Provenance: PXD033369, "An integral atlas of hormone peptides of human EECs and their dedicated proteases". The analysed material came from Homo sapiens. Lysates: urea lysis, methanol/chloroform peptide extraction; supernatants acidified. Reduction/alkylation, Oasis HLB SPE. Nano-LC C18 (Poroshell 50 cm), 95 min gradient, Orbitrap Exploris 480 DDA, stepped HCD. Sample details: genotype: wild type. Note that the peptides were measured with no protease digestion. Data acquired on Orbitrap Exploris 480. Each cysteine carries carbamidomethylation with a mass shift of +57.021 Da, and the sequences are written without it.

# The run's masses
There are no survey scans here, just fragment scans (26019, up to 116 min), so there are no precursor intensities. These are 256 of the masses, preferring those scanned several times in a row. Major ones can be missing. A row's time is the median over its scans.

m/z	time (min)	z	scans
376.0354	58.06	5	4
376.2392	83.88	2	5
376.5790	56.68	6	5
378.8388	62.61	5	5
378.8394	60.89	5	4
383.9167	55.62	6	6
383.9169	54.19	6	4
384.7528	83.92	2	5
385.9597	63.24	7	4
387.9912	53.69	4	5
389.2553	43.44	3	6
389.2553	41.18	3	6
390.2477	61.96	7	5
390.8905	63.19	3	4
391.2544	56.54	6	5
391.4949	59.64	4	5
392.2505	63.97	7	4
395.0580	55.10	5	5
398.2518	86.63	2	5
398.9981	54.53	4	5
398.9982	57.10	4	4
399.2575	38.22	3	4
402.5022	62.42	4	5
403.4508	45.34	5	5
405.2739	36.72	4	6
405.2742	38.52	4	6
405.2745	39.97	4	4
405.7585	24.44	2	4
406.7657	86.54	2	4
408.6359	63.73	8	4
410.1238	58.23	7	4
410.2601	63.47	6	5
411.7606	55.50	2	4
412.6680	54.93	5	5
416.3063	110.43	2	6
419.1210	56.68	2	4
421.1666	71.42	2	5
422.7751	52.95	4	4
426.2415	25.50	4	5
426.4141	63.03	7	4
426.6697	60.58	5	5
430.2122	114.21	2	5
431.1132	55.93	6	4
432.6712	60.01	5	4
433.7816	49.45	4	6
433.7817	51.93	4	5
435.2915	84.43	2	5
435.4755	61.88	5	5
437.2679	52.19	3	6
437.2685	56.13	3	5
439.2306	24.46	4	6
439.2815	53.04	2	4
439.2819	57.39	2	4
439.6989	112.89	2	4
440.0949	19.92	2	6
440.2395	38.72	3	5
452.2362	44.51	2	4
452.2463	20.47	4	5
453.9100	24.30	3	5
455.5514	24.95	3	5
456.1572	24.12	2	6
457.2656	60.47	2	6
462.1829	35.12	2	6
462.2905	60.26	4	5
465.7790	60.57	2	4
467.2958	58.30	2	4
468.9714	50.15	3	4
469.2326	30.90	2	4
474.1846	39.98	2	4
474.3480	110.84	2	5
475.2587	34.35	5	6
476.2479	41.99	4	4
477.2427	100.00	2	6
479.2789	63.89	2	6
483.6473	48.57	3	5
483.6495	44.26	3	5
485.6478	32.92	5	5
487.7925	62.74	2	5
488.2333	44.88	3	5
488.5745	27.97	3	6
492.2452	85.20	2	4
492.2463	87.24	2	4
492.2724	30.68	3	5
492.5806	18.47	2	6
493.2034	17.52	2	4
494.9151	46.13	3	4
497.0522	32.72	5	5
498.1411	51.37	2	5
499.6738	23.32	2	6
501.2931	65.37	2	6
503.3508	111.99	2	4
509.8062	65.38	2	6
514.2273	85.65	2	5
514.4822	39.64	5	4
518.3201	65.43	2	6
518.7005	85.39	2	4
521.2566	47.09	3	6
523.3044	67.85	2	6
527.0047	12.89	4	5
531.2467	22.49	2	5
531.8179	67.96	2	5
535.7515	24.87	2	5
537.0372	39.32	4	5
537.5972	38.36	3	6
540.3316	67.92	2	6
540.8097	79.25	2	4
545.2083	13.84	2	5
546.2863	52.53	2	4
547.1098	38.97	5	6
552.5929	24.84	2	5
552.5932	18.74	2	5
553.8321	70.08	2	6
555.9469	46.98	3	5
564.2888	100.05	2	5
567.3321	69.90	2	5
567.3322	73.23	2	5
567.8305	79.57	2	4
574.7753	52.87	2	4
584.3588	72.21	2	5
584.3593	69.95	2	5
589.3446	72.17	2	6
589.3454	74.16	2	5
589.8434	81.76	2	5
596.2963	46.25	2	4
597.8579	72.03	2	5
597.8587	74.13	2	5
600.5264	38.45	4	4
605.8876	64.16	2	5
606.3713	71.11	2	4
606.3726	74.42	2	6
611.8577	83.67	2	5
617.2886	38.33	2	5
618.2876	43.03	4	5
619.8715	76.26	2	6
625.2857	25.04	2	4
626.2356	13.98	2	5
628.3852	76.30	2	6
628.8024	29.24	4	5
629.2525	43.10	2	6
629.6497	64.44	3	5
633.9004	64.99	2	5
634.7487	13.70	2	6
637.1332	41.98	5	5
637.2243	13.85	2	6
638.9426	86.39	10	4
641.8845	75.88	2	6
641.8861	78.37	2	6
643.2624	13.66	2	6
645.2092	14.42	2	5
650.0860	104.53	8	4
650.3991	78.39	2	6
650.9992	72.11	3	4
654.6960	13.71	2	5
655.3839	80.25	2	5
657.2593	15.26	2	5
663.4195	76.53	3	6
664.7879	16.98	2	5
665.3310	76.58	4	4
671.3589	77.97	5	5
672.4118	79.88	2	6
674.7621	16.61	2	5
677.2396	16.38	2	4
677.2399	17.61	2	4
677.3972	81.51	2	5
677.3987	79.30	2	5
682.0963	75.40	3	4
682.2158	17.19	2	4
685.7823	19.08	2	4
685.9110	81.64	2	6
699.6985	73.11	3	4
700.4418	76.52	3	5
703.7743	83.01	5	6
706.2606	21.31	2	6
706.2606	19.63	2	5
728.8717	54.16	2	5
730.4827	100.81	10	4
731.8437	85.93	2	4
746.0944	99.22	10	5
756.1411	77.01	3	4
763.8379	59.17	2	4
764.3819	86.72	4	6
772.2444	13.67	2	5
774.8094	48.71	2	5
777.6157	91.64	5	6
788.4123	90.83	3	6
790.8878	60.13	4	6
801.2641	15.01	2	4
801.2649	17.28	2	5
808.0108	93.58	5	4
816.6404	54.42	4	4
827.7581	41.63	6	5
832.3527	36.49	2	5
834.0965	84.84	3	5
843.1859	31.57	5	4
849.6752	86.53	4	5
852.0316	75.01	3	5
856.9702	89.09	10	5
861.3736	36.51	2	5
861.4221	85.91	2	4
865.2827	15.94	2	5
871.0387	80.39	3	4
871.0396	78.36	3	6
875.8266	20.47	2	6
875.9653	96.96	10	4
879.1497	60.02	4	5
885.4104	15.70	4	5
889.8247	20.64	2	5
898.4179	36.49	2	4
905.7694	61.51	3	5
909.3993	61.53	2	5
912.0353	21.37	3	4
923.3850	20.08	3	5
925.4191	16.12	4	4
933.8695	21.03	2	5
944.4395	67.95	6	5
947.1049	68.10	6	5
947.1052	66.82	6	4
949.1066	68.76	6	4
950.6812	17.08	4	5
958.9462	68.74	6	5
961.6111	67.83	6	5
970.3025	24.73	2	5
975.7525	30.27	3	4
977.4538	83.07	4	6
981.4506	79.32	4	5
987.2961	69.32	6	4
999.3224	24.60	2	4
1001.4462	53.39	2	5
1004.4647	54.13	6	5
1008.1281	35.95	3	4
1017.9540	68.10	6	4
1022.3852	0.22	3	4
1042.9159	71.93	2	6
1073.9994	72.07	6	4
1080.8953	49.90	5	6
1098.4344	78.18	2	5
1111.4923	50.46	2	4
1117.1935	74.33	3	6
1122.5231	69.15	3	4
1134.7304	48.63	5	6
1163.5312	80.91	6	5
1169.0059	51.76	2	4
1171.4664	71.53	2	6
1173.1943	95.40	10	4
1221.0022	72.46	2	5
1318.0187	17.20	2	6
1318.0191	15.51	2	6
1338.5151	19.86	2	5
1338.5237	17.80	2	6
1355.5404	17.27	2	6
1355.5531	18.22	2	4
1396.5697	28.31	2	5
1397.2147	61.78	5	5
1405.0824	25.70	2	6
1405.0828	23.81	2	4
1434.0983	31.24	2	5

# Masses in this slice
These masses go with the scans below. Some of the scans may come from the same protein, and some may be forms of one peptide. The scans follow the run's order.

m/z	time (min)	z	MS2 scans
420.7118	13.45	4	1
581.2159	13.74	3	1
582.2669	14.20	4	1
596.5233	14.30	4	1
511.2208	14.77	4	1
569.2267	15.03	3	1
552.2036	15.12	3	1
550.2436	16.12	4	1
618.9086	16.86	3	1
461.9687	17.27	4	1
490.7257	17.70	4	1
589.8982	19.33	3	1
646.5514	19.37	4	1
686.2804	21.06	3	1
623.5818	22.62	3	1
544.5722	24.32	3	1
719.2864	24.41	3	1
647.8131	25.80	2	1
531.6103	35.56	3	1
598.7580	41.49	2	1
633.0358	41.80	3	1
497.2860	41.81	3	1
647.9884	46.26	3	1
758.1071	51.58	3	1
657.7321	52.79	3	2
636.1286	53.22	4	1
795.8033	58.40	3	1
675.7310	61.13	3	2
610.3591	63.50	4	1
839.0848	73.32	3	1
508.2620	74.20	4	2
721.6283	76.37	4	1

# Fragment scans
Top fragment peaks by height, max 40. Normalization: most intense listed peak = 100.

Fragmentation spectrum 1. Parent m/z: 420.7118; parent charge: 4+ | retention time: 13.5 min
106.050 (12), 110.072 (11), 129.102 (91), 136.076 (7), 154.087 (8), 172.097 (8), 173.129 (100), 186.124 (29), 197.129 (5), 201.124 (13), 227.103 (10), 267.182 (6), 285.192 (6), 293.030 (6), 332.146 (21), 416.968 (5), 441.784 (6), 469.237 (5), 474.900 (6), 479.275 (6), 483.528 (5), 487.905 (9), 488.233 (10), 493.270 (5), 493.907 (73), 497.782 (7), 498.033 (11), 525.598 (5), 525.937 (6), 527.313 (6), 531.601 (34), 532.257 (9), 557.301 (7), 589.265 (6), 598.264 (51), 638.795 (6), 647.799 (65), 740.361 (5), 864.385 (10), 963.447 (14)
Best match: SLGKVGTRCCTKPES - 99%
Source protein: Albumin (ALB, P02769, Bos taurus), a common contaminant
Annotated peaks: y1 +S (106.050), y3 +PE (332.146), y10(2+) (598.264), y11(2+) +V (647.799), y12(3+) +K (474.900), y13(2+) +G (740.361), y13(3+) (493.907), y14(3+) +L (531.601), b2 +SL (201.124), b14(3+) (525.598), y10-H2O(2+) (589.265), y11-H2O(2+) (638.795), a2 (173.129), int GK (186.124), int PE (227.103), int GKV (285.192), b14(3+) isotope (525.937)

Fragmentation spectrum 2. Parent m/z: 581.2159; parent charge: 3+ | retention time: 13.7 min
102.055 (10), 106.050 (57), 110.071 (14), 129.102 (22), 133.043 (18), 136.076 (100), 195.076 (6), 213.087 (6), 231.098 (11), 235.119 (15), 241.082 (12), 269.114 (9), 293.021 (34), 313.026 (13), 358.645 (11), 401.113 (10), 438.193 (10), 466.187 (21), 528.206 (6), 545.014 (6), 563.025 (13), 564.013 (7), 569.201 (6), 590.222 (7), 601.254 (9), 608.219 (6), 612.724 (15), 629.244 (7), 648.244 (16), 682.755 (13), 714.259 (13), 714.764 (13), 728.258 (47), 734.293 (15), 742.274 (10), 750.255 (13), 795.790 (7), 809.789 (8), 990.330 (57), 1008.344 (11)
Best match: EECCAKDDPHACYS - 90%
Source protein: Albumin (ALB, P02769, Bos taurus), a common contaminant
Annotated peaks: y1 +S (106.050), y2 +Y (269.114), y6 (734.293), y12(2+) (742.274), b8 (1008.344), y6-H2O(2+) (358.645), b2-H2O (241.082), b3-H2O (401.113), b8-H2O (990.330), b10-H2O(2+) (612.724), b11-H2O(2+) (648.244), b12-H2O(2+) (728.258), b13-H2O(2+) (809.789), a1 (102.055), a2 (231.098), int DP (213.087), int PH (235.119), int PHAC (466.187), immonium H (110.071), immonium C(cam) (133.043), immonium Y (136.076)

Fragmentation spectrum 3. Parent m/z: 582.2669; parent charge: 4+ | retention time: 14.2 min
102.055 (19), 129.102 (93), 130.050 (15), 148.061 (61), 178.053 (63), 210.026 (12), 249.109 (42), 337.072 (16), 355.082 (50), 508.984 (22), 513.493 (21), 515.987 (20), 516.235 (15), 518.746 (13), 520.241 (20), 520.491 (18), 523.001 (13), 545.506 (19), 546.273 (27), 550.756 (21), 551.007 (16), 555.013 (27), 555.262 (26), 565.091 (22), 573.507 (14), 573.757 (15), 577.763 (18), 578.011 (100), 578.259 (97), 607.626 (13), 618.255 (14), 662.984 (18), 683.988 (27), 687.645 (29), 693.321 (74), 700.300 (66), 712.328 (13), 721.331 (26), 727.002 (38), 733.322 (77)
Best match: KVGTRCCTKPESERMPCTE - 90%
Source protein: Albumin (ALB, P02769, Bos taurus), a common contaminant
Annotated peaks: y1 +E (148.061), y2 +T (249.109), y10(2+) (618.255), y17(3+) (700.300), y18(3+) +V (733.322), b9(2+) (546.273), b15(3+) (607.626), b17(3+) +PC (693.321), b18(3+) +T (727.002), y1-H2O (130.050), parent-H2O(4+) (577.763), parent-NH3(4+) (578.011), immonium E (102.055), parent-NH3(4+) isotope (578.259)

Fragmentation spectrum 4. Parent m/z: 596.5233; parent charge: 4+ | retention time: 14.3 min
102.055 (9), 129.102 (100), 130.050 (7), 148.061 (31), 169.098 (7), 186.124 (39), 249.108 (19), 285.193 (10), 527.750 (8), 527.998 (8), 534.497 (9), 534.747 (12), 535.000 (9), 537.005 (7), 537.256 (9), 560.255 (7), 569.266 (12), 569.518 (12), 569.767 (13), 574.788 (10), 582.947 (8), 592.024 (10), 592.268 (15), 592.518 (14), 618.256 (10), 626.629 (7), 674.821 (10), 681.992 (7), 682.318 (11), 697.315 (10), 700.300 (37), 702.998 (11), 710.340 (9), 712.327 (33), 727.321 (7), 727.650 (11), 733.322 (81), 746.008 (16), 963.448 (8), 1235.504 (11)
Compared with scan 3, the neutral mass is about 57.03 Da heavier. The peaks in common include scan 3's y1, y2, y10(2+), y17(3+) and y18(3+). Moved by the same mass, divided by the ion's charge: that scan's b9(2+) to 574.788 (b10(2+) here), b15(3+) to 626.629 (b16(3+) here), b17(3+) to 712.327 (b18(3+) here), b18(3+) to 746.008 (b19(3+) here).
Best match: GKVGTRCCTKPESERMPCTE - 90%
Source protein: Albumin (ALB, P02769, Bos taurus), a common contaminant
Annotated peaks: y1 +E (148.061), y2 +T (249.108), y10 (1235.504), y10(2+) (618.256), y17(3+) (700.300), y18(3+) +V (733.322), b2 +GK (186.124), b3 +V (285.193), b10(2+) (574.788), b15(3+) (582.947), b16(3+) +M (626.629), b18(3+) +PC (712.327), b19(3+) +T (746.008), y1-H2O (130.050), b2-NH3 (169.098), parent-H2O(4+) (592.024), parent-NH3(4+) (592.268), immonium E (102.055), parent-NH3(4+) isotope (592.518)

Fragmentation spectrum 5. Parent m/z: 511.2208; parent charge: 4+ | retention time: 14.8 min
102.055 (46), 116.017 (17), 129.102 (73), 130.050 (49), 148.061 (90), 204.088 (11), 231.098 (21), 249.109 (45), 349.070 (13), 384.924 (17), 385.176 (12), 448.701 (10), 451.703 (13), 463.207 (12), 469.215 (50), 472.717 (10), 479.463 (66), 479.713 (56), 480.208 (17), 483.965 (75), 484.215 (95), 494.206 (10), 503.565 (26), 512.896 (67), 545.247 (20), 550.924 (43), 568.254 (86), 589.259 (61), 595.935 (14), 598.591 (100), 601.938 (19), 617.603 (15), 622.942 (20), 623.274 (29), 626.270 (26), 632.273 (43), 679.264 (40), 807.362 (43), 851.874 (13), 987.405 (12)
Relative to scan 3, the neutral mass is about 284.18 Da lighter. Shared peaks include that scan's y1 and y2. Moved by the same mass, divided by the ion's charge: that scan's b15(3+) to 512.896 (b12(3+) here), b17(3+) to 598.591 (b14(3+) here), b18(3+) to 632.273 (b15(3+) here).
Best match: TRCCTKPESERMPCTE - 90%
Source protein: Albumin (ALB, P02769, Bos taurus), a common contaminant
Annotated peaks: y1 +E (148.061), y2 +T (249.109), b5 (679.264), b6 +K (807.362), b11(3+) (469.215), b12(3+) +M (512.896), b13(3+) +P (545.247), b14(3+) +C (598.591), b15(3+) +T (632.273), y1-H2O (130.050), y2-H2O (231.098), immonium E (102.055)

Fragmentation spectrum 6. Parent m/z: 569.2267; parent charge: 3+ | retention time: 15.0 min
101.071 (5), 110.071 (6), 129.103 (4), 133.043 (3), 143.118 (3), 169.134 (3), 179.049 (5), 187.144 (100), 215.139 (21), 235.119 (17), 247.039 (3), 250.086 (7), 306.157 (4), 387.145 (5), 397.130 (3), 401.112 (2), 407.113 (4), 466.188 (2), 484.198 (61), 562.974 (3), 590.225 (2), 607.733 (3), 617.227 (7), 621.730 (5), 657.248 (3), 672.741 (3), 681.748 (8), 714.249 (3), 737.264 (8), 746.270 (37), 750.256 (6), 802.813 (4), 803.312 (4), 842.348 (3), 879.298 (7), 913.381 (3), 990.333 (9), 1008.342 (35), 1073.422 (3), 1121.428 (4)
Best match: TLEECCAKDDPHAC - 99%
Source protein: Albumin (ALB, P02769, Bos taurus), a common contaminant
Annotated peaks: y1 +C (179.049), y2 +A (250.086), y3 +H (387.145), y4 +P (484.198), y6 +DD (714.249), y7 +K (842.348), y8 +A (913.381), y9 +C (1073.422), y10(2+) +C (617.227), y11(2+) +E (681.748), y12(2+) +E (746.270), y13(2+) +L (802.813), b2 +TL (215.139), y4-H2O (466.188), y11-H2O(2+) (672.741), y12-H2O(2+) (737.264), a2 (187.144), int PH (235.119), int PHA (306.157), immonium H (110.071), immonium C(cam) (133.043), y13(2+) isotope (803.312)

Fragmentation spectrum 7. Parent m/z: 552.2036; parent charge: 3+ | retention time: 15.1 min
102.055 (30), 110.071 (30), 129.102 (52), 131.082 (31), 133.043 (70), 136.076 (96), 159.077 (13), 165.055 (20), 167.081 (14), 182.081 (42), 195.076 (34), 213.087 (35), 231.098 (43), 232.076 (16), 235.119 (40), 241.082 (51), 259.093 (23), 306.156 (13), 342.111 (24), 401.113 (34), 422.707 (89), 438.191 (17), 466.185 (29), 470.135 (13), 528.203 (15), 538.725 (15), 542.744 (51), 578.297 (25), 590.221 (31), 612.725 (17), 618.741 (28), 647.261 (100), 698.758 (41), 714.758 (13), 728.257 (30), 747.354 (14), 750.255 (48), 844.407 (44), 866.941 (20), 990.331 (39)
Relative to scan 2, the neutral mass is about 87.04 Da lighter. Moved by the same mass, divided by the ion's charge: scan 2's y2 to 182.081 (y1 here), y6 to 647.261 (y5 here), y12(2+) to 698.758 (y11(2+) here).
Best match: EECCAKDDPHACY - 99%
Source protein: Albumin (ALB, P02769, Bos taurus), a common contaminant
Annotated peaks: y1 +Y (182.081), y2 +C (342.111), y5 +PHA (647.261), y9(2+) (538.725), y10(2+) +C (618.741), y11(2+) +C (698.758), b2 +EE (259.093), b2-H2O (241.082), b3-H2O (401.113), b8-H2O (990.331), b10-H2O(2+) (612.725), b12-H2O(2+) (728.257), a1 (102.055), a2 (231.098), int DP (213.087), int CA (232.076), int PH (235.119), int PHA (306.156), int PHAC (466.185), immonium H (110.071), immonium C(cam) (133.043), immonium Y (136.076)

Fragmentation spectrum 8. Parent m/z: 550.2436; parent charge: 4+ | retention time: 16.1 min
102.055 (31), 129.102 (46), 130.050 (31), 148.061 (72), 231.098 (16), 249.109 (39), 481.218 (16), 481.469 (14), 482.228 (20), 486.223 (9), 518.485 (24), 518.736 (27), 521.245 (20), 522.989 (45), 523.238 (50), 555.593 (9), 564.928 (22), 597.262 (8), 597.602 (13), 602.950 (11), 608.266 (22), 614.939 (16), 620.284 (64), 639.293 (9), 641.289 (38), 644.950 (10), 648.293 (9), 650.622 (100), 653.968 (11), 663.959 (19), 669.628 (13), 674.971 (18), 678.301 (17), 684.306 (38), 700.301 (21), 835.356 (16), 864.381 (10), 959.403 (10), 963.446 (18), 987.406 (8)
Against scan 3, the neutral mass is about 128.09 Da lighter. Shared peaks include scan 3's y1, y2 and y17(3+). Moved by the same mass, divided by the ion's charge: that scan's b9(2+) to 482.228 (b8(2+) here), b15(3+) to 564.928 (b14(3+) here), b17(3+) to 650.622 (b16(3+) here), b18(3+) to 684.306 (b17(3+) here).
Best match: VGTRCCTKPESERMPCTE - 90%
Source protein: Albumin (ALB, P02769, Bos taurus), a common contaminant
Annotated peaks: y1 +E (148.061), y2 +T (249.109), y17(3+) (700.301), b7 (835.356), b8 +K (963.446), b8(2+) (482.228), b13(3+) (521.245), b14(3+) +M (564.928), b16(3+) +PC (650.622), b17(3+) +T (684.306), y1-H2O (130.050), y2-H2O (231.098), a2 (129.102), immonium E (102.055)

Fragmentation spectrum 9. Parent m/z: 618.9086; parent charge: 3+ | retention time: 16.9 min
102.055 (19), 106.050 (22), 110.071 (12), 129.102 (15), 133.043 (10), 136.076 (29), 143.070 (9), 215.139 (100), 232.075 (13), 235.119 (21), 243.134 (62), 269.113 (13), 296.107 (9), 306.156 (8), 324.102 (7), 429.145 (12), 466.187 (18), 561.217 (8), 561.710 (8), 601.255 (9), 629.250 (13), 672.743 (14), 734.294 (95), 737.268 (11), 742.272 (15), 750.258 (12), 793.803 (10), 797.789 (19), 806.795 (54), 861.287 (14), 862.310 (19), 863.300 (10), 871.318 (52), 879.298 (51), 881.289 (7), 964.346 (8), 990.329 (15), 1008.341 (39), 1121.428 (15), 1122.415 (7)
Compared with scan 2, this peptide measures about 113.08 Da heavier. Shared peaks include that scan's y1, y2, y6 and y12(2+). Moved by the same mass: scan 2's b8 to 1121.428 (b9 here).
Best match: LEECCAKDDPHACYS - 99%
Source protein: Albumin (ALB, P02769, Bos taurus), a common contaminant
Annotated peaks: y1 +S (106.050), y2 +Y (269.113), y3 +C (429.145), y6 +PHA (734.294), y8 +DD (964.346), y12(2+) (742.272), y13(2+) +E (806.795), y14(2+) +E (871.318), b2 +LE (243.134), b9 (1121.428), b9(2+) (561.217), b13(2+) (793.803), y13-H2O(2+) (797.789), y14-H2O(2+) (862.310), a2 (215.139), int CA (232.075), int PH (235.119), int CY-CO (296.107), int PHA (306.156), int CY (324.102), int PHAC (466.187), int PHACY (629.250), immonium E (102.055), immonium H (110.071), immonium C(cam) (133.043), immonium Y (136.076)

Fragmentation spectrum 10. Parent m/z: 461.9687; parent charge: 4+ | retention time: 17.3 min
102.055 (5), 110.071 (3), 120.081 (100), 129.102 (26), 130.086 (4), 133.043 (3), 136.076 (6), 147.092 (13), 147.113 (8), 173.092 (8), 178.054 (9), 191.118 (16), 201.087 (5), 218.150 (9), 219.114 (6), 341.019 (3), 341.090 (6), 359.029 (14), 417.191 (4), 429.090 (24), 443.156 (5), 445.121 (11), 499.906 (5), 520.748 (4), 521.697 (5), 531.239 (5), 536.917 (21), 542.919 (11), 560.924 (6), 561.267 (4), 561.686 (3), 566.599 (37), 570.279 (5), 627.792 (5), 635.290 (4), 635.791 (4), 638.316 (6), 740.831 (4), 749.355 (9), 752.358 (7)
Best match: FAEDKDVCKNYQEAK - 99%
Source protein: Albumin (ALB, P02769, Bos taurus), a common contaminant
Annotated peaks: y1 +K (147.113), y2 +A (218.150), y5 +YQE (638.316), y6 +N (752.358), y8(2+) +CK (520.748), y9(2+) +V (570.279), y10(2+) +D (627.792), y12(2+) +DK (749.355), y12(3+) (499.906), y13(3+) +E (542.919), y14(3+) +A (566.599), b2 +FA (219.114), y1-H2O (129.102), y1-NH3 (130.086), b12-H2O(2+) (740.831), a2 (191.118), int AE-CO (173.092), int AE (201.087), immonium E (102.055), immonium F (120.081), immonium C(cam) (133.043), immonium Y (136.076)

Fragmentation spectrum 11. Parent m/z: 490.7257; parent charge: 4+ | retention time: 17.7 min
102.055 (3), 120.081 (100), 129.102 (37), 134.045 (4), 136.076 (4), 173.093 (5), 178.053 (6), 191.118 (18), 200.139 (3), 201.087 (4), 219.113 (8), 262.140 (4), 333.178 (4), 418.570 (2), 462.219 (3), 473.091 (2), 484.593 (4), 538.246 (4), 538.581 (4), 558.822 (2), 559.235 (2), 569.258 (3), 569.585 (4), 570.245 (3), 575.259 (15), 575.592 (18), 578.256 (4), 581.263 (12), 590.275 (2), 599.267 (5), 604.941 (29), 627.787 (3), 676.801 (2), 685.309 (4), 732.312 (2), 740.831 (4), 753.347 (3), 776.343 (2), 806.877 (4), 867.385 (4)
Against scan 10, the neutral mass is about 115.03 Da heavier. The peaks in common include that scan's b2. Shifted by that mass, divided by the ion's charge: scan 10's y1 to 262.140 (y2 here), y2 to 333.178 (y3 here), y5 to 753.347 (y6 here), y6 to 867.385 (y7 here), y8(2+) to 578.256 (y9(2+) here).
Best match: FAEDKDVCKNYQEAKD - 99%
Source protein: Albumin (ALB, P02769, Bos taurus), a common contaminant
Annotated peaks: y1 +D (134.045), y2 +K (262.140), y3 +A (333.178), y4 +E (462.219), y5 +Q (590.275), y6 +Y (753.347), y7 +N (867.385), y9(2+) +CK (578.256), y10(2+) +V (627.787), y11(2+) +D (685.309), y13(2+) +DK (806.877), y13(3+) (538.246), y14(3+) +E (581.263), y15(3+) +A (604.941), b2 +FA (219.113), y9-H2O(2+) (569.258), b11-H2O(2+) (676.801), b12-H2O(2+) (740.831), a2 (191.118), int AE-CO (173.093), int AK (200.139), int AE (201.087), immonium E (102.055), immonium F (120.081), immonium Y (136.076), y13(3+) isotope (538.581)

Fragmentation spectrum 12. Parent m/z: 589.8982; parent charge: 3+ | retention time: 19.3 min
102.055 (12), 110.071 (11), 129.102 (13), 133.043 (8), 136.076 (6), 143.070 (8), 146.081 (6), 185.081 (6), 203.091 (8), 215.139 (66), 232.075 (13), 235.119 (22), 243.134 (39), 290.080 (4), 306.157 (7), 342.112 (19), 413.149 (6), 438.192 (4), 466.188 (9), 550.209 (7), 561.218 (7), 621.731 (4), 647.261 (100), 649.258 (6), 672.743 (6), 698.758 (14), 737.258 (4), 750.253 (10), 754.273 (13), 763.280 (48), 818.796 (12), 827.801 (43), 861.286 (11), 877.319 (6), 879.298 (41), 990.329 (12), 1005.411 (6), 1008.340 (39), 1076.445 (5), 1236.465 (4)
Compared with scan 9, the neutral mass is about 87.03 Da lighter. The peaks in common include scan 9's b2 and b9(2+). Moved by the same mass, divided by the ion's charge: scan 9's y3 to 342.112 (y2 here), y6 to 647.261 (y5 here), y8 to 877.319 (y7 here), y12(2+) to 698.758 (y11(2+) here), y14(2+) to 827.801 (y13(2+) here).
Best match: LEECCAKDDPHACY - 99%
Source protein: Albumin (ALB, P02769, Bos taurus), a common contaminant
Annotated peaks: y2 +CY (342.112), y3 +A (413.149), y4 +H (550.209), y5 +P (647.261), y7 +DD (877.319), y8 +K (1005.411), y9 +A (1076.445), y11(2+) +CC (698.758), y13(2+) +EE (827.801), b2 +LE (243.134), b6 (763.280), b9(2+) +KDD (561.218), y12-H2O(2+) (754.273), y13-H2O(2+) (818.796), a2 (215.139), int CA (232.075), int PH (235.119), int EC (290.080), int PHA (306.157), int PHAC (466.188), immonium E (102.055), immonium H (110.071), immonium C(cam) (133.043), immonium Y (136.076)

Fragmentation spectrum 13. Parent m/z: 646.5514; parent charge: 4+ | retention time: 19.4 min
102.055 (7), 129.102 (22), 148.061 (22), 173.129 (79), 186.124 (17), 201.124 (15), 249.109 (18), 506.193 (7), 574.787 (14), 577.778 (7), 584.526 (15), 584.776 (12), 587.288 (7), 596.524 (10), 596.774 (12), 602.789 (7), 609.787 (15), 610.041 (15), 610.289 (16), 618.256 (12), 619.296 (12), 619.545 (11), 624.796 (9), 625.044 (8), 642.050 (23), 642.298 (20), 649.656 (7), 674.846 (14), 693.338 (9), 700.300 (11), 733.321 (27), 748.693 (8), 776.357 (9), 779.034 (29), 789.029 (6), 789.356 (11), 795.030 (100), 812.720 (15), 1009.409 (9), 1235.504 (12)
Compared with scan 4, the neutral mass is about 200.11 Da heavier. Shared peaks include that scan's y1, y2, y10, y10(2+), y17(3+) and y18(3+). Moved by the same mass, divided by the ion's charge: that scan's b10(2+) to 674.846 (b12(2+) here), b15(3+) to 649.656 (b17(3+) here), b16(3+) to 693.338 (b18(3+) here), b18(3+) to 779.034 (b20(3+) here), b19(3+) to 812.720 (b21(3+) here).
Best match: SLGKVGTRCCTKPESERMPCTE - 90%
Source protein: Albumin (ALB, P02769, Bos taurus), a common contaminant
Annotated peaks: y1 +E (148.061), y2 +T (249.109), y4 +PC (506.193), y8 (1009.409), y10 +PE (1235.504), y10(2+) (618.256), y17(3+) (700.300), y18(3+) +V (733.321), y20(3+) +GK (795.030), y20(4+) (596.524), y21(4+) +L (624.796), b2 +SL (201.124), b12(2+) (674.846), b17(3+) (649.656), b18(3+) +M (693.338), b20(3+) +PC (779.034), b21(3+) +T (812.720), a2 (173.129), parent-H2O(4+) (642.050), parent-NH3(4+) (642.298), int GK (186.124), immonium E (102.055), y20(4+) isotope (596.774), y21(4+) isotope (625.044)

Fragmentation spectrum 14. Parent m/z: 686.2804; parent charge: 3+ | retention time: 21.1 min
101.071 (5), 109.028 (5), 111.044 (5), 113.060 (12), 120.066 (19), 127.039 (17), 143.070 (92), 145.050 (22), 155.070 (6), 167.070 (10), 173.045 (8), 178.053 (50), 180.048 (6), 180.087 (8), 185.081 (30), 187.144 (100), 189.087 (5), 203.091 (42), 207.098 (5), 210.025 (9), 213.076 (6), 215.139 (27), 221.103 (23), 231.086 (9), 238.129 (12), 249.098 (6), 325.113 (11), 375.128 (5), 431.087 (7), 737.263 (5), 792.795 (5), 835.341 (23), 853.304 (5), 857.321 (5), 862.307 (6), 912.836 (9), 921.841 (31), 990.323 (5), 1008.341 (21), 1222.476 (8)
Compared with scan 6, the neutral mass is about 351.16 Da heavier. Shared peaks include that scan's b2. Moved by the same mass, divided by the ion's charge: that scan's y4 to 835.341 (y7 here), y10(2+) to 792.795 (y13(2+) here), y11(2+) to 857.321 (y14(2+) here), y12(2+) to 921.841 (y15(2+) here).
Best match: TLEECCAKDDPHACYST - 90%
Source protein: Albumin (ALB, P02769, Bos taurus), a common contaminant
Annotated peaks: y1 +T (120.066), y2 +S (207.098), y7 (835.341), y13(2+) (792.795), y14(2+) +E (857.321), y15(2+) +E (921.841), b2 +TL (215.139), b10 (1222.476), y2-H2O (189.087), y15-H2O(2+) (912.836), a2 (187.144)

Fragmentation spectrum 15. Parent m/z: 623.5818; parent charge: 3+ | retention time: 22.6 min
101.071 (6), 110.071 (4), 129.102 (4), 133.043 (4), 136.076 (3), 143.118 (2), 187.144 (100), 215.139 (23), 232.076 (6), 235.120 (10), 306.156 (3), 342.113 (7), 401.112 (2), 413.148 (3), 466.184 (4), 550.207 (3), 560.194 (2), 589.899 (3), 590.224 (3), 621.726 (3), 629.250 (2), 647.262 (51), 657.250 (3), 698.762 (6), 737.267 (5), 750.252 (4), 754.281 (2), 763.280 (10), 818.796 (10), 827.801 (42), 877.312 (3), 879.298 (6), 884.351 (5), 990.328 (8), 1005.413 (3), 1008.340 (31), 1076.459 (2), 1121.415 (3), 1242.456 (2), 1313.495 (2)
Against scan 12, this peptide measures about 101.05 Da heavier. The peaks in common include that scan's y3, y4, y5, y7, y8, y9, y11(2+) and y13(2+).
Best match: TLEECCAKDDPHACY - 99%
Source protein: Albumin (ALB, P02769, Bos taurus), a common contaminant
Annotated peaks: y2 +CY (342.113), y3 +A (413.148), y4 +H (550.207), y5 +P (647.262), y7 +DD (877.312), y8 +K (1005.413), y9 +A (1076.459), y11(2+) +CC (698.762), y12(2+) +E (763.280), y13(2+) +E (827.801), y14(2+) +L (884.351), y14(3+) (589.899), b2 +TL (215.139), y12-H2O(2+) (754.281), y13-H2O(2+) (818.796), a2 (187.144), int CA (232.076), int PH (235.120), int PHA (306.156), int PHAC (466.184), immonium H (110.071), immonium C(cam) (133.043), immonium Y (136.076)

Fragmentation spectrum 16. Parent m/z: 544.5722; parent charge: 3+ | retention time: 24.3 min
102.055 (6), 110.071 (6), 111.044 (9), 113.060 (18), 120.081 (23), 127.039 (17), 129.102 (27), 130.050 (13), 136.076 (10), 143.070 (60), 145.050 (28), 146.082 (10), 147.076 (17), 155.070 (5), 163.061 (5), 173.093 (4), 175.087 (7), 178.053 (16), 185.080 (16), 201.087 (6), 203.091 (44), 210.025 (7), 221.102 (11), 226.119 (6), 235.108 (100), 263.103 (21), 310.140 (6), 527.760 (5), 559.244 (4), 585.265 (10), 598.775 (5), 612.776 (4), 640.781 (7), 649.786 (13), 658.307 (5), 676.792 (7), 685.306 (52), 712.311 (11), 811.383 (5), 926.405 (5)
Best match: DFAEDKDVCKNYQ - 99%
Source protein: Albumin (ALB, P02769, Bos taurus), a common contaminant
Annotated peaks: y1 +Q (147.076), y2 +Y (310.140), y5 +CKN (712.311), y6 +V (811.383), y7 +D (926.405), y8(2+) +K (527.760), y9(2+) +D (585.265), y10(2+) +E (649.786), y11(2+) +A (685.306), b2 +DF (263.103), y1-NH3 (130.050), y10-H2O(2+) (640.781), y11-NH3(2+) (676.792), a2 (235.108), int AE-CO (173.093), int AE (201.087), immonium E (102.055), immonium F (120.081), immonium Y (136.076)

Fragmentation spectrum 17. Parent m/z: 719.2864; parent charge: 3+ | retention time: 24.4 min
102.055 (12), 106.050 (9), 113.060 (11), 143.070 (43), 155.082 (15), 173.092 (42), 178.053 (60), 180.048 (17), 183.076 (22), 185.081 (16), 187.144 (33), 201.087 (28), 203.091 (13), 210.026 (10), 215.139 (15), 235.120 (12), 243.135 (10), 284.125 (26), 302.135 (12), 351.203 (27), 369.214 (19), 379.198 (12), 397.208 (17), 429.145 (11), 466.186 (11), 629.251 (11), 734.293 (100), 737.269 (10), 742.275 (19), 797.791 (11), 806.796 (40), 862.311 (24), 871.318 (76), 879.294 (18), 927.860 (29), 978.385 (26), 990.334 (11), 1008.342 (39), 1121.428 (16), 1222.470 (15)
Relative to scan 9, this peptide measures about 301.13 Da heavier. Recurring here: scan 9's y1, y3, y6, y12(2+), y13(2+) and y14(2+).
Best match: EATLEECCAKDDPHACYS - 90%
Source protein: Albumin (ALB, P02769, Bos taurus), a common contaminant
Annotated peaks: y1 +S (106.050), y3 +CY (429.145), y6 +PHA (734.293), y12(2+) (742.275), y13(2+) +E (806.796), y14(2+) +E (871.318), y15(2+) +L (927.860), y16(2+) +T (978.385), b2 +EA (201.087), b3 +T (302.135), y13-H2O(2+) (797.791), y14-H2O(2+) (862.311), b2-H2O (183.076), b3-H2O (284.125), b4-H2O (397.208), a1 (102.055), a2 (173.092), int TL-CO (187.144), int TL (215.139), int PH (235.120), int LE (243.135), int PHAC (466.186), int PHACY (629.251)

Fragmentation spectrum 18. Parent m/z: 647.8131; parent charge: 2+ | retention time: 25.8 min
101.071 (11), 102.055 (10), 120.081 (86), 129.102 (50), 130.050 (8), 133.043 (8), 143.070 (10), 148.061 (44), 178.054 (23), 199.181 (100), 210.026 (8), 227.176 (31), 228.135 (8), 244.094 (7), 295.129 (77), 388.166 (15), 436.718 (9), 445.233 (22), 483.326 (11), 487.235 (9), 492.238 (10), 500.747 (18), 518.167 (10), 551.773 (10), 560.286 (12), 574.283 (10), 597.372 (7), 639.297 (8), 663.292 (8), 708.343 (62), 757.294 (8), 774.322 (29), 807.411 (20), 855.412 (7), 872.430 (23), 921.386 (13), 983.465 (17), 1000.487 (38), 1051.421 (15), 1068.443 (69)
Best match: LIKQNCDQFE - 99%
Source protein: Albumin (ALB, P02769, Bos taurus), a common contaminant
Annotated peaks: y1 +E (148.061), y2 +F (295.129), y8 (1068.443), b2 +LI (227.176), b4 +KQ (483.326), b5 +N (597.372), b7 +CD (872.430), b7(2+) (436.718), b8 +Q (1000.487), b8(2+) (500.747), b9(2+) +F (574.283), y1-H2O (130.050), y8-NH3 (1051.421), b7-NH3 (855.412), b8-NH3 (983.465), b8-NH3(2+) (492.238), a2 (199.181), parent-NH3(2+) (639.297), int DQ (244.094), int QNCD (518.167), immonium Q (101.071), immonium E (102.055), immonium F (120.081), immonium C(cam) (133.043)
Apparently also in the isolation window: LNCVVPGQAHAQ/2 at m/z 647.32, with b2 (228.135), b3 (388.166), b4 (487.235), y7 (708.343), y8 (807.411)

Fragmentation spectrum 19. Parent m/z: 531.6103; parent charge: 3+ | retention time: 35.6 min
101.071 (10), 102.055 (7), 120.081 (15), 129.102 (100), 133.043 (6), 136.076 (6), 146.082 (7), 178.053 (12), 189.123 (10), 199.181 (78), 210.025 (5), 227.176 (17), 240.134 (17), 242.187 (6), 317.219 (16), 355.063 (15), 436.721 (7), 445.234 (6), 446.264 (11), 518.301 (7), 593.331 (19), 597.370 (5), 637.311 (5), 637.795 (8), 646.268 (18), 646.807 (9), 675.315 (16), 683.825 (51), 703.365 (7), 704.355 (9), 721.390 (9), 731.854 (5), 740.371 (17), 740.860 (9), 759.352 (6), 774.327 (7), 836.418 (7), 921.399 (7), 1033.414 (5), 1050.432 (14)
Against scan 18, the neutral mass is about 298.20 Da heavier. Shared peaks include that scan's b2, b5 and b7(2+). Shifted by that mass: scan 18's y1 to 446.264 (y4 here), y2 to 593.331 (y5 here).
Best match: LIKQNCDQFEKLG - 99%
Source protein: Albumin (ALB, P02769, Bos taurus), a common contaminant
Annotated peaks: y2 +LG (189.123), y3 +K (317.219), y4 +E (446.264), y5 +F (593.331), y6 +Q (721.390), y7 +D (836.418), y11(2+) (683.825), y12(2+) +I (740.371), b2 +LI (227.176), b5 +KQN (597.370), b7(2+) +CD (436.721), y6-NH3 (704.355), y11-NH3(2+) (675.315), y12-NH3(2+) (731.854), a2 (199.181), int IK (242.187), int FEKL (518.301), immonium Q (101.071), immonium E (102.055), immonium F (120.081), immonium C(cam) (133.043)

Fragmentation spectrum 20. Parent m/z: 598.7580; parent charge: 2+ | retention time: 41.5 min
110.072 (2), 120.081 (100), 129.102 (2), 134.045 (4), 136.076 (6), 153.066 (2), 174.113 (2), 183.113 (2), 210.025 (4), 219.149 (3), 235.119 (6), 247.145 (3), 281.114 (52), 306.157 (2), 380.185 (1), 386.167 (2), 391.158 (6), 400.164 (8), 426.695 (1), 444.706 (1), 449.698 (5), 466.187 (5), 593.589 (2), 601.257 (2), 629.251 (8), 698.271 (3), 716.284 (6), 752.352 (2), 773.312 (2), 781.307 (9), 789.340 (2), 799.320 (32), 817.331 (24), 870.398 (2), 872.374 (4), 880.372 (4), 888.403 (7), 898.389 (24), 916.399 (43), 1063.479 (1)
Best match: PHACYSTVFD - 99%
Source protein: Albumin (ALB, P02769, Bos taurus), a common contaminant
Annotated peaks: y1 +D (134.045), y2 +F (281.114), y3 +V (380.185), b2 +PH (235.119), b3 +A (306.157), b4 +C (466.187), b5 +Y (629.251), b6 +S (716.284), b7 +T (817.331), b8 +V (916.399), b6-H2O (698.271), b7-H2O (799.320), b7-H2O(2+) (400.164), b8-H2O (898.389), b8-H2O(2+) (449.698), a5 (601.257), a7 (789.340), a8 (888.403), int VF-CO (219.149), int VF (247.145), immonium H (110.072), immonium F (120.081), immonium Y (136.076)

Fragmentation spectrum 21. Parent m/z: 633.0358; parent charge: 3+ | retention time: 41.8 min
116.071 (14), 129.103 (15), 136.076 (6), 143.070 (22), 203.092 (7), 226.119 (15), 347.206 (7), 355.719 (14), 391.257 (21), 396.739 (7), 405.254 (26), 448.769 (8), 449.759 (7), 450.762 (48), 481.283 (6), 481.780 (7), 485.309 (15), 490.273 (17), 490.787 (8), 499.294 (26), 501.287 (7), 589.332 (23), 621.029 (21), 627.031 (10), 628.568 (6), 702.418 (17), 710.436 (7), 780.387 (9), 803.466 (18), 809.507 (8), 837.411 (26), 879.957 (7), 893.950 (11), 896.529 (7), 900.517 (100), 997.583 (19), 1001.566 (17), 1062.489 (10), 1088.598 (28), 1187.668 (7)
Best match: TRKVPQVSTPTLVEVSR - 90%
Source protein: Albumin (ALB, P02769, Bos taurus), a common contaminant
Annotated peaks: y5 (589.332), y6 +L (702.418), y7 +T (803.466), y8 +P (900.517), y8(2+) (450.762), y9 +T (1001.566), y9(2+) (501.287), y10 +S (1088.598), y11 +V (1187.668), b6 (710.436), b6(2+) (355.719), b7 +V (809.507), b7(2+) (405.254), b8 +S (896.529), b8(2+) (448.769), b9 +T (997.583), b9(2+) (499.294), b6-NH3(2+) (347.206), b7-NH3(2+) (396.739), parent-H2O(3+) (627.031), int PQ (226.119)

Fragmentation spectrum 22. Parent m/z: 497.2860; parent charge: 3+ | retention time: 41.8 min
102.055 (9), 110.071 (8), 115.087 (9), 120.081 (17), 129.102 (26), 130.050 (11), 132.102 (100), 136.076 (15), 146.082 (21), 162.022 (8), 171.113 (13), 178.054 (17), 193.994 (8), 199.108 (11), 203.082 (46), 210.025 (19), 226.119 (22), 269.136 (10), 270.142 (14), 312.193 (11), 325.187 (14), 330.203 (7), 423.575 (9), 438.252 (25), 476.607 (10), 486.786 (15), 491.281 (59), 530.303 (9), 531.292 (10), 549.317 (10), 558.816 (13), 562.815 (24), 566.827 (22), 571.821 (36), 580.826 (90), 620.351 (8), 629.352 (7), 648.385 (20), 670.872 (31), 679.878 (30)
Best match: YTRKVPQVSTPTL - 99%
Source protein: Albumin (ALB, P02769, Bos taurus), a common contaminant
Annotated peaks: y1 +L (132.102), y3 +PT (330.203), b4 (549.317), b5 +V (648.385), b8(2+) +PQV (486.786), b9(2+) +S (530.303), b10(2+) +T (580.826), b11(2+) +P (629.352), b12(2+) +T (679.878), y3-H2O (312.193), b10-H2O(2+) (571.821), b11-H2O(2+) (620.351), b12-H2O(2+) (670.872), parent-H2O(3+) (491.281), int TP-CO (171.113), int TP (199.108), int PQ (226.119), int VPQ (325.187), immonium Y (136.076)

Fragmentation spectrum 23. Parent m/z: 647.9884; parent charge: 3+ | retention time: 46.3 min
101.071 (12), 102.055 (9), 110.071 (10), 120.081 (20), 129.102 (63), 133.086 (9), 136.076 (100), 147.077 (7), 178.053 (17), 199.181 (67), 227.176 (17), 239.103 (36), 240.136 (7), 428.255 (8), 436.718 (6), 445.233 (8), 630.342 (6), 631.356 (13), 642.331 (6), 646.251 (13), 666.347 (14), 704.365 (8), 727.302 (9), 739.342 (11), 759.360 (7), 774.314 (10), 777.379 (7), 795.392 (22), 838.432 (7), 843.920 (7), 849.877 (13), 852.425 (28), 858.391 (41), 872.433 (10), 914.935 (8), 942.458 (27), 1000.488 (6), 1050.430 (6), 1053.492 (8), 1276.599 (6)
Compared with scan 19, the neutral mass is about 349.13 Da heavier. The peaks in common include scan 19's b2 and b7(2+). Moved by the same mass, divided by the ion's charge: that scan's y3 to 666.347 (y6 here), y4 to 795.392 (y7 here), y5 to 942.458 (y8 here), y11(2+) to 858.391 (y14(2+) here), y12(2+) to 914.935 (y15(2+) here).
Best match: LIKQNCDQFEKLGEYG - 90%
Source protein: Albumin (ALB, P02769, Bos taurus), a common contaminant
Annotated peaks: y2 +YG (239.103), y6 (666.347), y7 +E (795.392), y8 +F (942.458), y14(2+) (858.391), y15(2+) +I (914.935), b2 +LI (227.176), b7 (872.433), b7(2+) (436.718), b8 +Q (1000.488), b10 +FE (1276.599), b14(2+) (852.425), y7-H2O (777.379), y9-NH3 (1053.492), y14-NH3(2+) (849.877), b14-NH3(2+) (843.920), a2 (199.181), immonium Q (101.071), immonium E (102.055), immonium F (120.081), immonium Y (136.076)

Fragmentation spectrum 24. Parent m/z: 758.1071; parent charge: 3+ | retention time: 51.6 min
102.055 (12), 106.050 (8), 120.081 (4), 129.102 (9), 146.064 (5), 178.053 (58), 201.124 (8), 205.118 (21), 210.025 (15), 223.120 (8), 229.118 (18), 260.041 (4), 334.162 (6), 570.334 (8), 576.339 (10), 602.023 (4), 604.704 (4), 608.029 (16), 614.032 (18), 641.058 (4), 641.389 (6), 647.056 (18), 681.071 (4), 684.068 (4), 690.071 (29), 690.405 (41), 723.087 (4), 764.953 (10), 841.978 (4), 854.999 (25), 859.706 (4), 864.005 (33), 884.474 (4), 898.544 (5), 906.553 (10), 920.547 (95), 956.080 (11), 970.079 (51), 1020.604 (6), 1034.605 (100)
Best match: IVRYTRKVPQVSTPTLVEVS - 90%
Source protein: Albumin (ALB, P02769, Bos taurus), a common contaminant
Annotated peaks: y1 +S (106.050), y2 +V (205.118), y3 +E (334.162), b13(2+) (764.953), b15(2+) +PT (864.005), b16(2+) +L (920.547), b17(2+) +V (970.079), b18(2+) +E (1034.605), b15-H2O(2+) (854.999), int VE-CO (201.124), int VE (229.118), immonium E (102.055)

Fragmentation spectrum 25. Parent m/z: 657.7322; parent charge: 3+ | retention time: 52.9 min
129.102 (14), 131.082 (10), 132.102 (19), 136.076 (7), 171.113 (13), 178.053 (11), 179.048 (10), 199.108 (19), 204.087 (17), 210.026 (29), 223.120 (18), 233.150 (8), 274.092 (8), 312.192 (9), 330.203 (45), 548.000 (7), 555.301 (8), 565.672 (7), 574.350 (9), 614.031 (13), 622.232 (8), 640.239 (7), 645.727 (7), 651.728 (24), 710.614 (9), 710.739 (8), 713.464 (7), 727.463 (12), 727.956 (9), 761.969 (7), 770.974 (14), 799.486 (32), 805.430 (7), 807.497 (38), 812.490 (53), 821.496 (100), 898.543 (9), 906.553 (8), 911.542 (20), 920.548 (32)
Against scan 22, this peptide measures about 481.34 Da heavier. Recurring here: that scan's y1 and y3. Shifted by that mass, divided by the ion's charge: scan 22's b9(2+) to 770.974 (b13(2+) here), b10(2+) to 821.496 (b14(2+) here), b12(2+) to 920.548 (b16(2+) here).
Best match: LIVRYTRKVPQVSTPTL - 90%
Source protein: Albumin (ALB, P02769, Bos taurus), a common contaminant
Annotated peaks: y1 +L (132.102), y2 +T (233.150), y3 +P (330.203), b13(2+) (770.974), b14(2+) +T (821.496), b16(2+) +PT (920.548), y3-H2O (312.192), b13-H2O(2+) (761.969), b14-H2O(2+) (812.490), b16-H2O(2+) (911.542), parent-H2O(3+) (651.728), int TP-CO (171.113), int TP (199.108), immonium Y (136.076)

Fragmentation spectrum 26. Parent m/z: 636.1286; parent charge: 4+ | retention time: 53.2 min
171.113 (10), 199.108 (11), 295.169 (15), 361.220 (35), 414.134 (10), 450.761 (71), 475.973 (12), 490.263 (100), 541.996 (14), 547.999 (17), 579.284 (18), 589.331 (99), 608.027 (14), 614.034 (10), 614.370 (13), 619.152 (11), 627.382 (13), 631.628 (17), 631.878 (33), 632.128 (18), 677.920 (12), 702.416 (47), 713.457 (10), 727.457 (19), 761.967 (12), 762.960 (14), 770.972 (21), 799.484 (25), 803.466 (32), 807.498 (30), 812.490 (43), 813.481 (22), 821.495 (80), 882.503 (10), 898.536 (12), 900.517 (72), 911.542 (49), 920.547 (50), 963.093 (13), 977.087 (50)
Compared with scan 25, this peptide measures about 570.31 Da heavier. Recurring here: scan 25's b13(2+), b14(2+) and b16(2+). Moved by the same mass: scan 25's y1 to 702.416 (y6 here), y2 to 803.466 (y7 here), y3 to 900.517 (y8 here).
Best match: LIVRYTRKVPQVSTPTLVEVSR - 90%
Source protein: Albumin (ALB, P02769, Bos taurus), a common contaminant
Annotated peaks: y3 +VSR (361.220), y4 +E (490.263), y5 +V (589.331), y5(2+) (295.169), y6 +L (702.416), y7 +T (803.466), y8 +P (900.517), y8(2+) (450.761), b11(2+) (677.920), b12(2+) +V (727.457), b13(2+) +S (770.972), b14(2+) +T (821.495), b14(3+) (547.999), b16(2+) +PT (920.547), b16(3+) (614.034), b17(2+) +L (977.087), y8-H2O (882.503), b13-H2O(2+) (761.967), b14-H2O(2+) (812.490), b16-H2O(2+) (911.542), parent-H2O(4+) (631.628), parent-NH3(4+) (631.878), int TP-CO (171.113), int TP (199.108), b16(3+) isotope (614.370), parent-NH3(4+) isotope (632.128)

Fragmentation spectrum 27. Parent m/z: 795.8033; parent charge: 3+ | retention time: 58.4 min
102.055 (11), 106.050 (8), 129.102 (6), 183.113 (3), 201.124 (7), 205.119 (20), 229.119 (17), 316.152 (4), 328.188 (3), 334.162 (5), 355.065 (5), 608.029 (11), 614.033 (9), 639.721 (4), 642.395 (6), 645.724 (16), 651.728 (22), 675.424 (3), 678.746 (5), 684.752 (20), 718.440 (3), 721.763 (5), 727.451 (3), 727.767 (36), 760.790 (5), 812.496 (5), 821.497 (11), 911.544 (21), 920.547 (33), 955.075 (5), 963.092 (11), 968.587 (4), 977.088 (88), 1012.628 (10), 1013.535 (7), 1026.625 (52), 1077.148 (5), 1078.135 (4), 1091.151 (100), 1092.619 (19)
Compared with scan 24, the neutral mass is about 113.09 Da heavier. Shared peaks include scan 24's y1, y2 and y3. Moved by the same mass, divided by the ion's charge: that scan's b13(2+) to 821.497 (b14(2+) here), b15(2+) to 920.547 (b16(2+) here), b16(2+) to 977.088 (b17(2+) here), b17(2+) to 1026.625 (b18(2+) here), b18(2+) to 1091.151 (b19(2+) here).
Best match: LIVRYTRKVPQVSTPTLVEVS - 90%
Source protein: Albumin (ALB, P02769, Bos taurus), a common contaminant
Annotated peaks: y1 +S (106.050), y2 +V (205.119), y3 +E (334.162), b12(2+) (727.451), b14(2+) +ST (821.497), b16(2+) +PT (920.547), b17(2+) +L (977.088), b18(2+) +V (1026.625), b19(2+) +E (1091.151), y3-H2O (316.152), b14-H2O(2+) (812.496), b16-H2O(2+) (911.544), int VE-CO (201.124), int VE (229.119), int VEV (328.188), immonium E (102.055)

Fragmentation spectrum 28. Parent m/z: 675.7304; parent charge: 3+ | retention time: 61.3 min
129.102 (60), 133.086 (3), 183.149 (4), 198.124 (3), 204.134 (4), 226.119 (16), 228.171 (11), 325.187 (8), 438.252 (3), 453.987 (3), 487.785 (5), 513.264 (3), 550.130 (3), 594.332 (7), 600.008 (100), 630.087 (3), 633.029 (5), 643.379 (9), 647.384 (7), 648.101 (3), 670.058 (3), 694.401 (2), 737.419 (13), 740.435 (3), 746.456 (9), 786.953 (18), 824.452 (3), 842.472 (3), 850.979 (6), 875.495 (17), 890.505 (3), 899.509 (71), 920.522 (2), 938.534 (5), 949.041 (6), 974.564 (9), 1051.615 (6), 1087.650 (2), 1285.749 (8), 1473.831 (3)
Best match: KVPQVSTPTLVEVSRSLGK - 99%
Source protein: Albumin (ALB, P02769, Bos taurus), a common contaminant
Annotated peaks: y2 +GK (204.134), y6 (647.384), y7 +V (746.456), y8 +E (875.495), y8(2+) (438.252), y9 +V (974.564), y9(2+) (487.785), y10 +L (1087.650), y12 +PT (1285.749), y12(2+) (643.379), y14 +ST (1473.831), y14(2+) (737.419), y15(2+) +V (786.953), y16(2+) +Q (850.979), y17(2+) +P (899.509), y17(3+) (600.008), y18(2+) +V (949.041), y18(3+) (633.029), b2 +KV (228.171), b7 (740.435), b9 +PT (938.534), b10 +L (1051.615), y1-H2O (129.102), y16-NH3(2+) (842.472), y17-H2O(2+) (890.505), b9-H2O (920.522), parent-NH3(3+) (670.058), int PQ-CO (198.124), int PQ (226.119), int VPQ (325.187), int PQVST (513.264)

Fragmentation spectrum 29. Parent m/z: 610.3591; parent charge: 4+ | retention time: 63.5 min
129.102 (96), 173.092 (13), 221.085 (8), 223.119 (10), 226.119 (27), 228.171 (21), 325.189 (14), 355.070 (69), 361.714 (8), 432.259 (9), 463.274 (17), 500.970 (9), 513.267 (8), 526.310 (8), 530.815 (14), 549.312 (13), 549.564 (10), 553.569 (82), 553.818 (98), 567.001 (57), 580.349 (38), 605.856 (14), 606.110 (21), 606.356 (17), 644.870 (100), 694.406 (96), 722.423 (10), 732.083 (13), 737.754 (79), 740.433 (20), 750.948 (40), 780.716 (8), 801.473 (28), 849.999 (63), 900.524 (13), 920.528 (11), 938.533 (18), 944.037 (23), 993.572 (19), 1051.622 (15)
Compared with scan 28, this peptide measures about 413.24 Da heavier. Shared peaks include scan 28's b2, b7, b9 and b10. Shifted by that mass, divided by the ion's charge: scan 28's y8(2+) to 644.870 (y12(2+) here), y9(2+) to 694.406 (y13(2+) here), y12(2+) to 849.999 (y16(2+) here), y14(2+) to 944.037 (y18(2+) here), y15(2+) to 993.572 (y19(2+) here).
Best match: KVPQVSTPTLVEVSRSLGKVGTR - 99%
Source protein: Albumin (ALB, P02769, Bos taurus), a common contaminant
Annotated peaks: y4 (432.259), y10(2+) (530.815), y11(2+) +V (580.349), y12(2+) +E (644.870), y13(2+) +V (694.406), y13(3+) (463.274), y14(2+) +L (750.948), y14(3+) (500.970), y15(2+) +T (801.473), y16(2+) +P (849.999), y16(3+) (567.001), y17(2+) +T (900.524), y18(2+) +S (944.037), y19(2+) +V (993.572), y21(3+) +PQ (737.754), y21(4+) (553.569), b2 +KV (228.171), b7 (740.433), b9 +PT (938.533), b10 +L (1051.622), b10(2+) (526.310), b7-H2O (722.423), b7-H2O(2+) (361.714), b9-H2O (920.528), parent-H2O(4+) (605.856), int PQ (226.119), int VPQ (325.189), int PQVST (513.267), y21(4+) isotope (553.818), parent-H2O(4+) isotope (606.110), parent-H2O(4+) 2nd isotope (606.356)

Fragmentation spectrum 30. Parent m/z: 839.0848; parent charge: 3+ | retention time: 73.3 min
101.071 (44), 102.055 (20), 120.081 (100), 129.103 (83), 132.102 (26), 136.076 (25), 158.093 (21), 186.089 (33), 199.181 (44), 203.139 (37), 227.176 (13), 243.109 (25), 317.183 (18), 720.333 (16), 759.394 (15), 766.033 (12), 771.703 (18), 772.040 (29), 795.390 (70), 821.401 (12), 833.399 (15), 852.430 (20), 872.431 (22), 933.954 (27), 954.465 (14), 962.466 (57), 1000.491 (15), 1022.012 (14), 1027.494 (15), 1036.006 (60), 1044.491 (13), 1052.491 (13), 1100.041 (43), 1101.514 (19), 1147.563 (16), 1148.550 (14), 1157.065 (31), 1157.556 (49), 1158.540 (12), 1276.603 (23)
Against scan 23, this peptide measures about 573.29 Da heavier. Recurring here: scan 23's b2, b7, b8, b10 and b14(2+).
Best match: LIKQNCDQFEKLGEYGFQNAL - 99%
Source protein: Albumin (ALB, P02769, Bos taurus), a common contaminant
Annotated peaks: y1 +L (132.102), y2 +A (203.139), y3 +N (317.183), b2 +LI (227.176), b7 (872.431), b8 +Q (1000.491), b9 +F (1147.563), b10 +E (1276.603), b12(2+) +KL (759.394), b14(2+) +GE (852.430), b15(2+) +Y (933.954), b16(2+) +G (962.466), b17(2+) +F (1036.006), b18(2+) +Q (1100.041), b19(2+) +N (1157.065), b17-NH3(2+) (1027.494), b19-NH3(2+) (1148.550), a2 (199.181), parent-NH3(3+) (833.399), int NA-CO (158.093), int NA (186.089), int QN (243.109), immonium Q (101.071), immonium E (102.055), immonium F (120.081), immonium Y (136.076)

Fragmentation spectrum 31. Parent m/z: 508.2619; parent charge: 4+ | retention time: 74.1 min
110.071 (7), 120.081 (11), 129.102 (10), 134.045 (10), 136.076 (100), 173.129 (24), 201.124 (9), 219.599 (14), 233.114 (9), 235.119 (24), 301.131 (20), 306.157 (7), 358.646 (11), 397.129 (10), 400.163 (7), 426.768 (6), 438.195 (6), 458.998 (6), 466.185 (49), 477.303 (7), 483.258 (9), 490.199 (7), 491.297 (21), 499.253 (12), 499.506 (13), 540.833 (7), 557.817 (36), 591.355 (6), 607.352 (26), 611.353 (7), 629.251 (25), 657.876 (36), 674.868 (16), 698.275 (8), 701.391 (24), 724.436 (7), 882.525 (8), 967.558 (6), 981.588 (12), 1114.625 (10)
Against scan 20, the neutral mass is about 833.52 Da heavier. The peaks in common include that scan's b2, b3, b4, b5 and y1. Moved by the same mass: scan 20's y2 to 1114.625 (y9 here).
Best match: PHACYSTVFDKLKHLVD - 99%
Source protein: Albumin (ALB, P02769, Bos taurus), a common contaminant
Annotated peaks: y1 +D (134.045), y2 +V (233.114), y4 +HL (483.258), y5 +K (611.353), y6 +L (724.436), y7(2+) +K (426.768), y8 +D (967.558), y9 +F (1114.625), y9(2+) (557.817), y10(2+) +V (607.352), y11(2+) +T (657.876), y12(2+) +S (701.391), b2 +PH (235.119), b3 +A (306.157), b4 +C (466.185), b5 +Y (629.251), b6(2+) +S (358.646), b6-H2O (698.275), b7-H2O(2+) (400.163), a4 (438.195), int TV-CO (173.129), int TV (201.124), immonium H (110.071), immonium F (120.081), immonium Y (136.076)

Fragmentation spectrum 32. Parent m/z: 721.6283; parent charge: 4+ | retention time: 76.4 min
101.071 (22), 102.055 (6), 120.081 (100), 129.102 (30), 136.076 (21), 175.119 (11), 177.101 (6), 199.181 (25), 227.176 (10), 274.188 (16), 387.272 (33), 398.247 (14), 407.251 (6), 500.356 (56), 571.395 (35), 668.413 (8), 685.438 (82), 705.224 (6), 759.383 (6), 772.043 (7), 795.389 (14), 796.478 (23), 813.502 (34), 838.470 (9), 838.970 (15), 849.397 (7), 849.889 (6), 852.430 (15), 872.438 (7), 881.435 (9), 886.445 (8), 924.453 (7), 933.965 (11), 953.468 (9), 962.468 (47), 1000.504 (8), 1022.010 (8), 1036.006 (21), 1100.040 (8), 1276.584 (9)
Against scan 30, this peptide measures about 368.25 Da heavier. The peaks in common include scan 30's b2, b7, b8, b14(2+), b15(2+), b16(2+), b17(2+) and b18(2+). Moved by the same mass: that scan's y1 to 500.356 (y4 here), y2 to 571.395 (y5 here), y3 to 685.438 (y6 here).
Best match: LIKQNCDQFEKLGEYGFQNALIVR - 99%
Source protein: Albumin (ALB, P02769, Bos taurus), a common contaminant
Annotated peaks: y1 +R (175.119), y2 +V (274.188), y3 +I (387.272), y4 +L (500.356), y5 +A (571.395), y6 +N (685.438), y7 +Q (813.502), y7(2+) (407.251), y22(3+) (886.445), b2 +LI (227.176), b7 (872.438), b8 +Q (1000.504), b14(2+) (852.430), b15(2+) +Y (933.965), b16(2+) +G (962.468), b17(2+) +F (1036.006), b18(2+) +Q (1100.040), b20(3+) +NA (795.389), y6-NH3 (668.413), y7-NH3 (796.478), b16-H2O(2+) (953.468), a2 (199.181), immonium Q (101.071), immonium E (102.055), immonium F (120.081), immonium Y (136.076)

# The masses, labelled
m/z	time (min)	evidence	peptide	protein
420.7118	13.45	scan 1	SLGKVGTRCCTKPES	ALB of Bos taurus, a contaminant
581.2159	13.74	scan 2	EECCAKDDPHACYS	ALB of Bos taurus, a contaminant
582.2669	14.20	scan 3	KVGTRCCTKPESERMPCTE	ALB of Bos taurus, a contaminant
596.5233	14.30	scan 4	GKVGTRCCTKPESERMPCTE	ALB of Bos taurus, a contaminant
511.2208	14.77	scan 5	TRCCTKPESERMPCTE	ALB of Bos taurus, a contaminant
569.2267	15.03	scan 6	TLEECCAKDDPHAC	ALB of Bos taurus, a contaminant
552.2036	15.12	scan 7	EECCAKDDPHACY	ALB of Bos taurus, a contaminant
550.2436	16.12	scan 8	VGTRCCTKPESERMPCTE	ALB of Bos taurus, a contaminant
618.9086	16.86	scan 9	LEECCAKDDPHACYS	ALB of Bos taurus, a contaminant
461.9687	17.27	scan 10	FAEDKDVCKNYQEAK	ALB of Bos taurus, a contaminant
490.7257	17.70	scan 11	FAEDKDVCKNYQEAKD	ALB of Bos taurus, a contaminant
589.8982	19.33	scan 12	LEECCAKDDPHACY	ALB of Bos taurus, a contaminant
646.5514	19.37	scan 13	SLGKVGTRCCTKPESERMPCTE	ALB of Bos taurus, a contaminant
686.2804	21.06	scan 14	TLEECCAKDDPHACYST	ALB of Bos taurus, a contaminant
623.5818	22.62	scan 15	TLEECCAKDDPHACY	ALB of Bos taurus, a contaminant
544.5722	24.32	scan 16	DFAEDKDVCKNYQ	ALB of Bos taurus, a contaminant
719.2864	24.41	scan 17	EATLEECCAKDDPHACYS	ALB of Bos taurus, a contaminant
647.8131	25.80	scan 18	LIKQNCDQFE	ALB of Bos taurus, a contaminant
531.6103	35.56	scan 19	LIKQNCDQFEKLG	ALB of Bos taurus, a contaminant
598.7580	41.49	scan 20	PHACYSTVFD	ALB of Bos taurus, a contaminant
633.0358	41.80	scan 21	TRKVPQVSTPTLVEVSR	ALB of Bos taurus, a contaminant
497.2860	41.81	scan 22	YTRKVPQVSTPTL	ALB of Bos taurus, a contaminant
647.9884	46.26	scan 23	LIKQNCDQFEKLGEYG	ALB of Bos taurus, a contaminant
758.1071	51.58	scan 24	IVRYTRKVPQVSTPTLVEVS	ALB of Bos taurus, a contaminant
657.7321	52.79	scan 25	LIVRYTRKVPQVSTPTL	ALB of Bos taurus, a contaminant
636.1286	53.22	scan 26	LIVRYTRKVPQVSTPTLVEVSR	ALB of Bos taurus, a contaminant
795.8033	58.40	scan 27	LIVRYTRKVPQVSTPTLVEVS	ALB of Bos taurus, a contaminant
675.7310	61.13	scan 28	KVPQVSTPTLVEVSRSLGK	ALB of Bos taurus, a contaminant
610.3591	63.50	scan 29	KVPQVSTPTLVEVSRSLGKVGTR	ALB of Bos taurus, a contaminant
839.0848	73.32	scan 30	LIKQNCDQFEKLGEYGFQNAL	ALB of Bos taurus, a contaminant
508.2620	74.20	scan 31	PHACYSTVFDKLKHLVD	ALB of Bos taurus, a contaminant
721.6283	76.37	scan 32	LIKQNCDQFEKLGEYGFQNALIVR	ALB of Bos taurus, a contaminant

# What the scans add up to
- Scans 1, 2, 3, 4, 5, 6, 7, 8, 9, 10, 11, 12, 13, 14, 15, 16, 17, 18, 19, 20, 21, 22, 23, 24, 25, 26, 27, 28, 29, 30, 31 and 32: 32 peptides of Albumin (ALB, P02769, Bos taurus), a common contaminant. These scans cover residues 331-347, 377-405 and 410-473 of its 607 residues.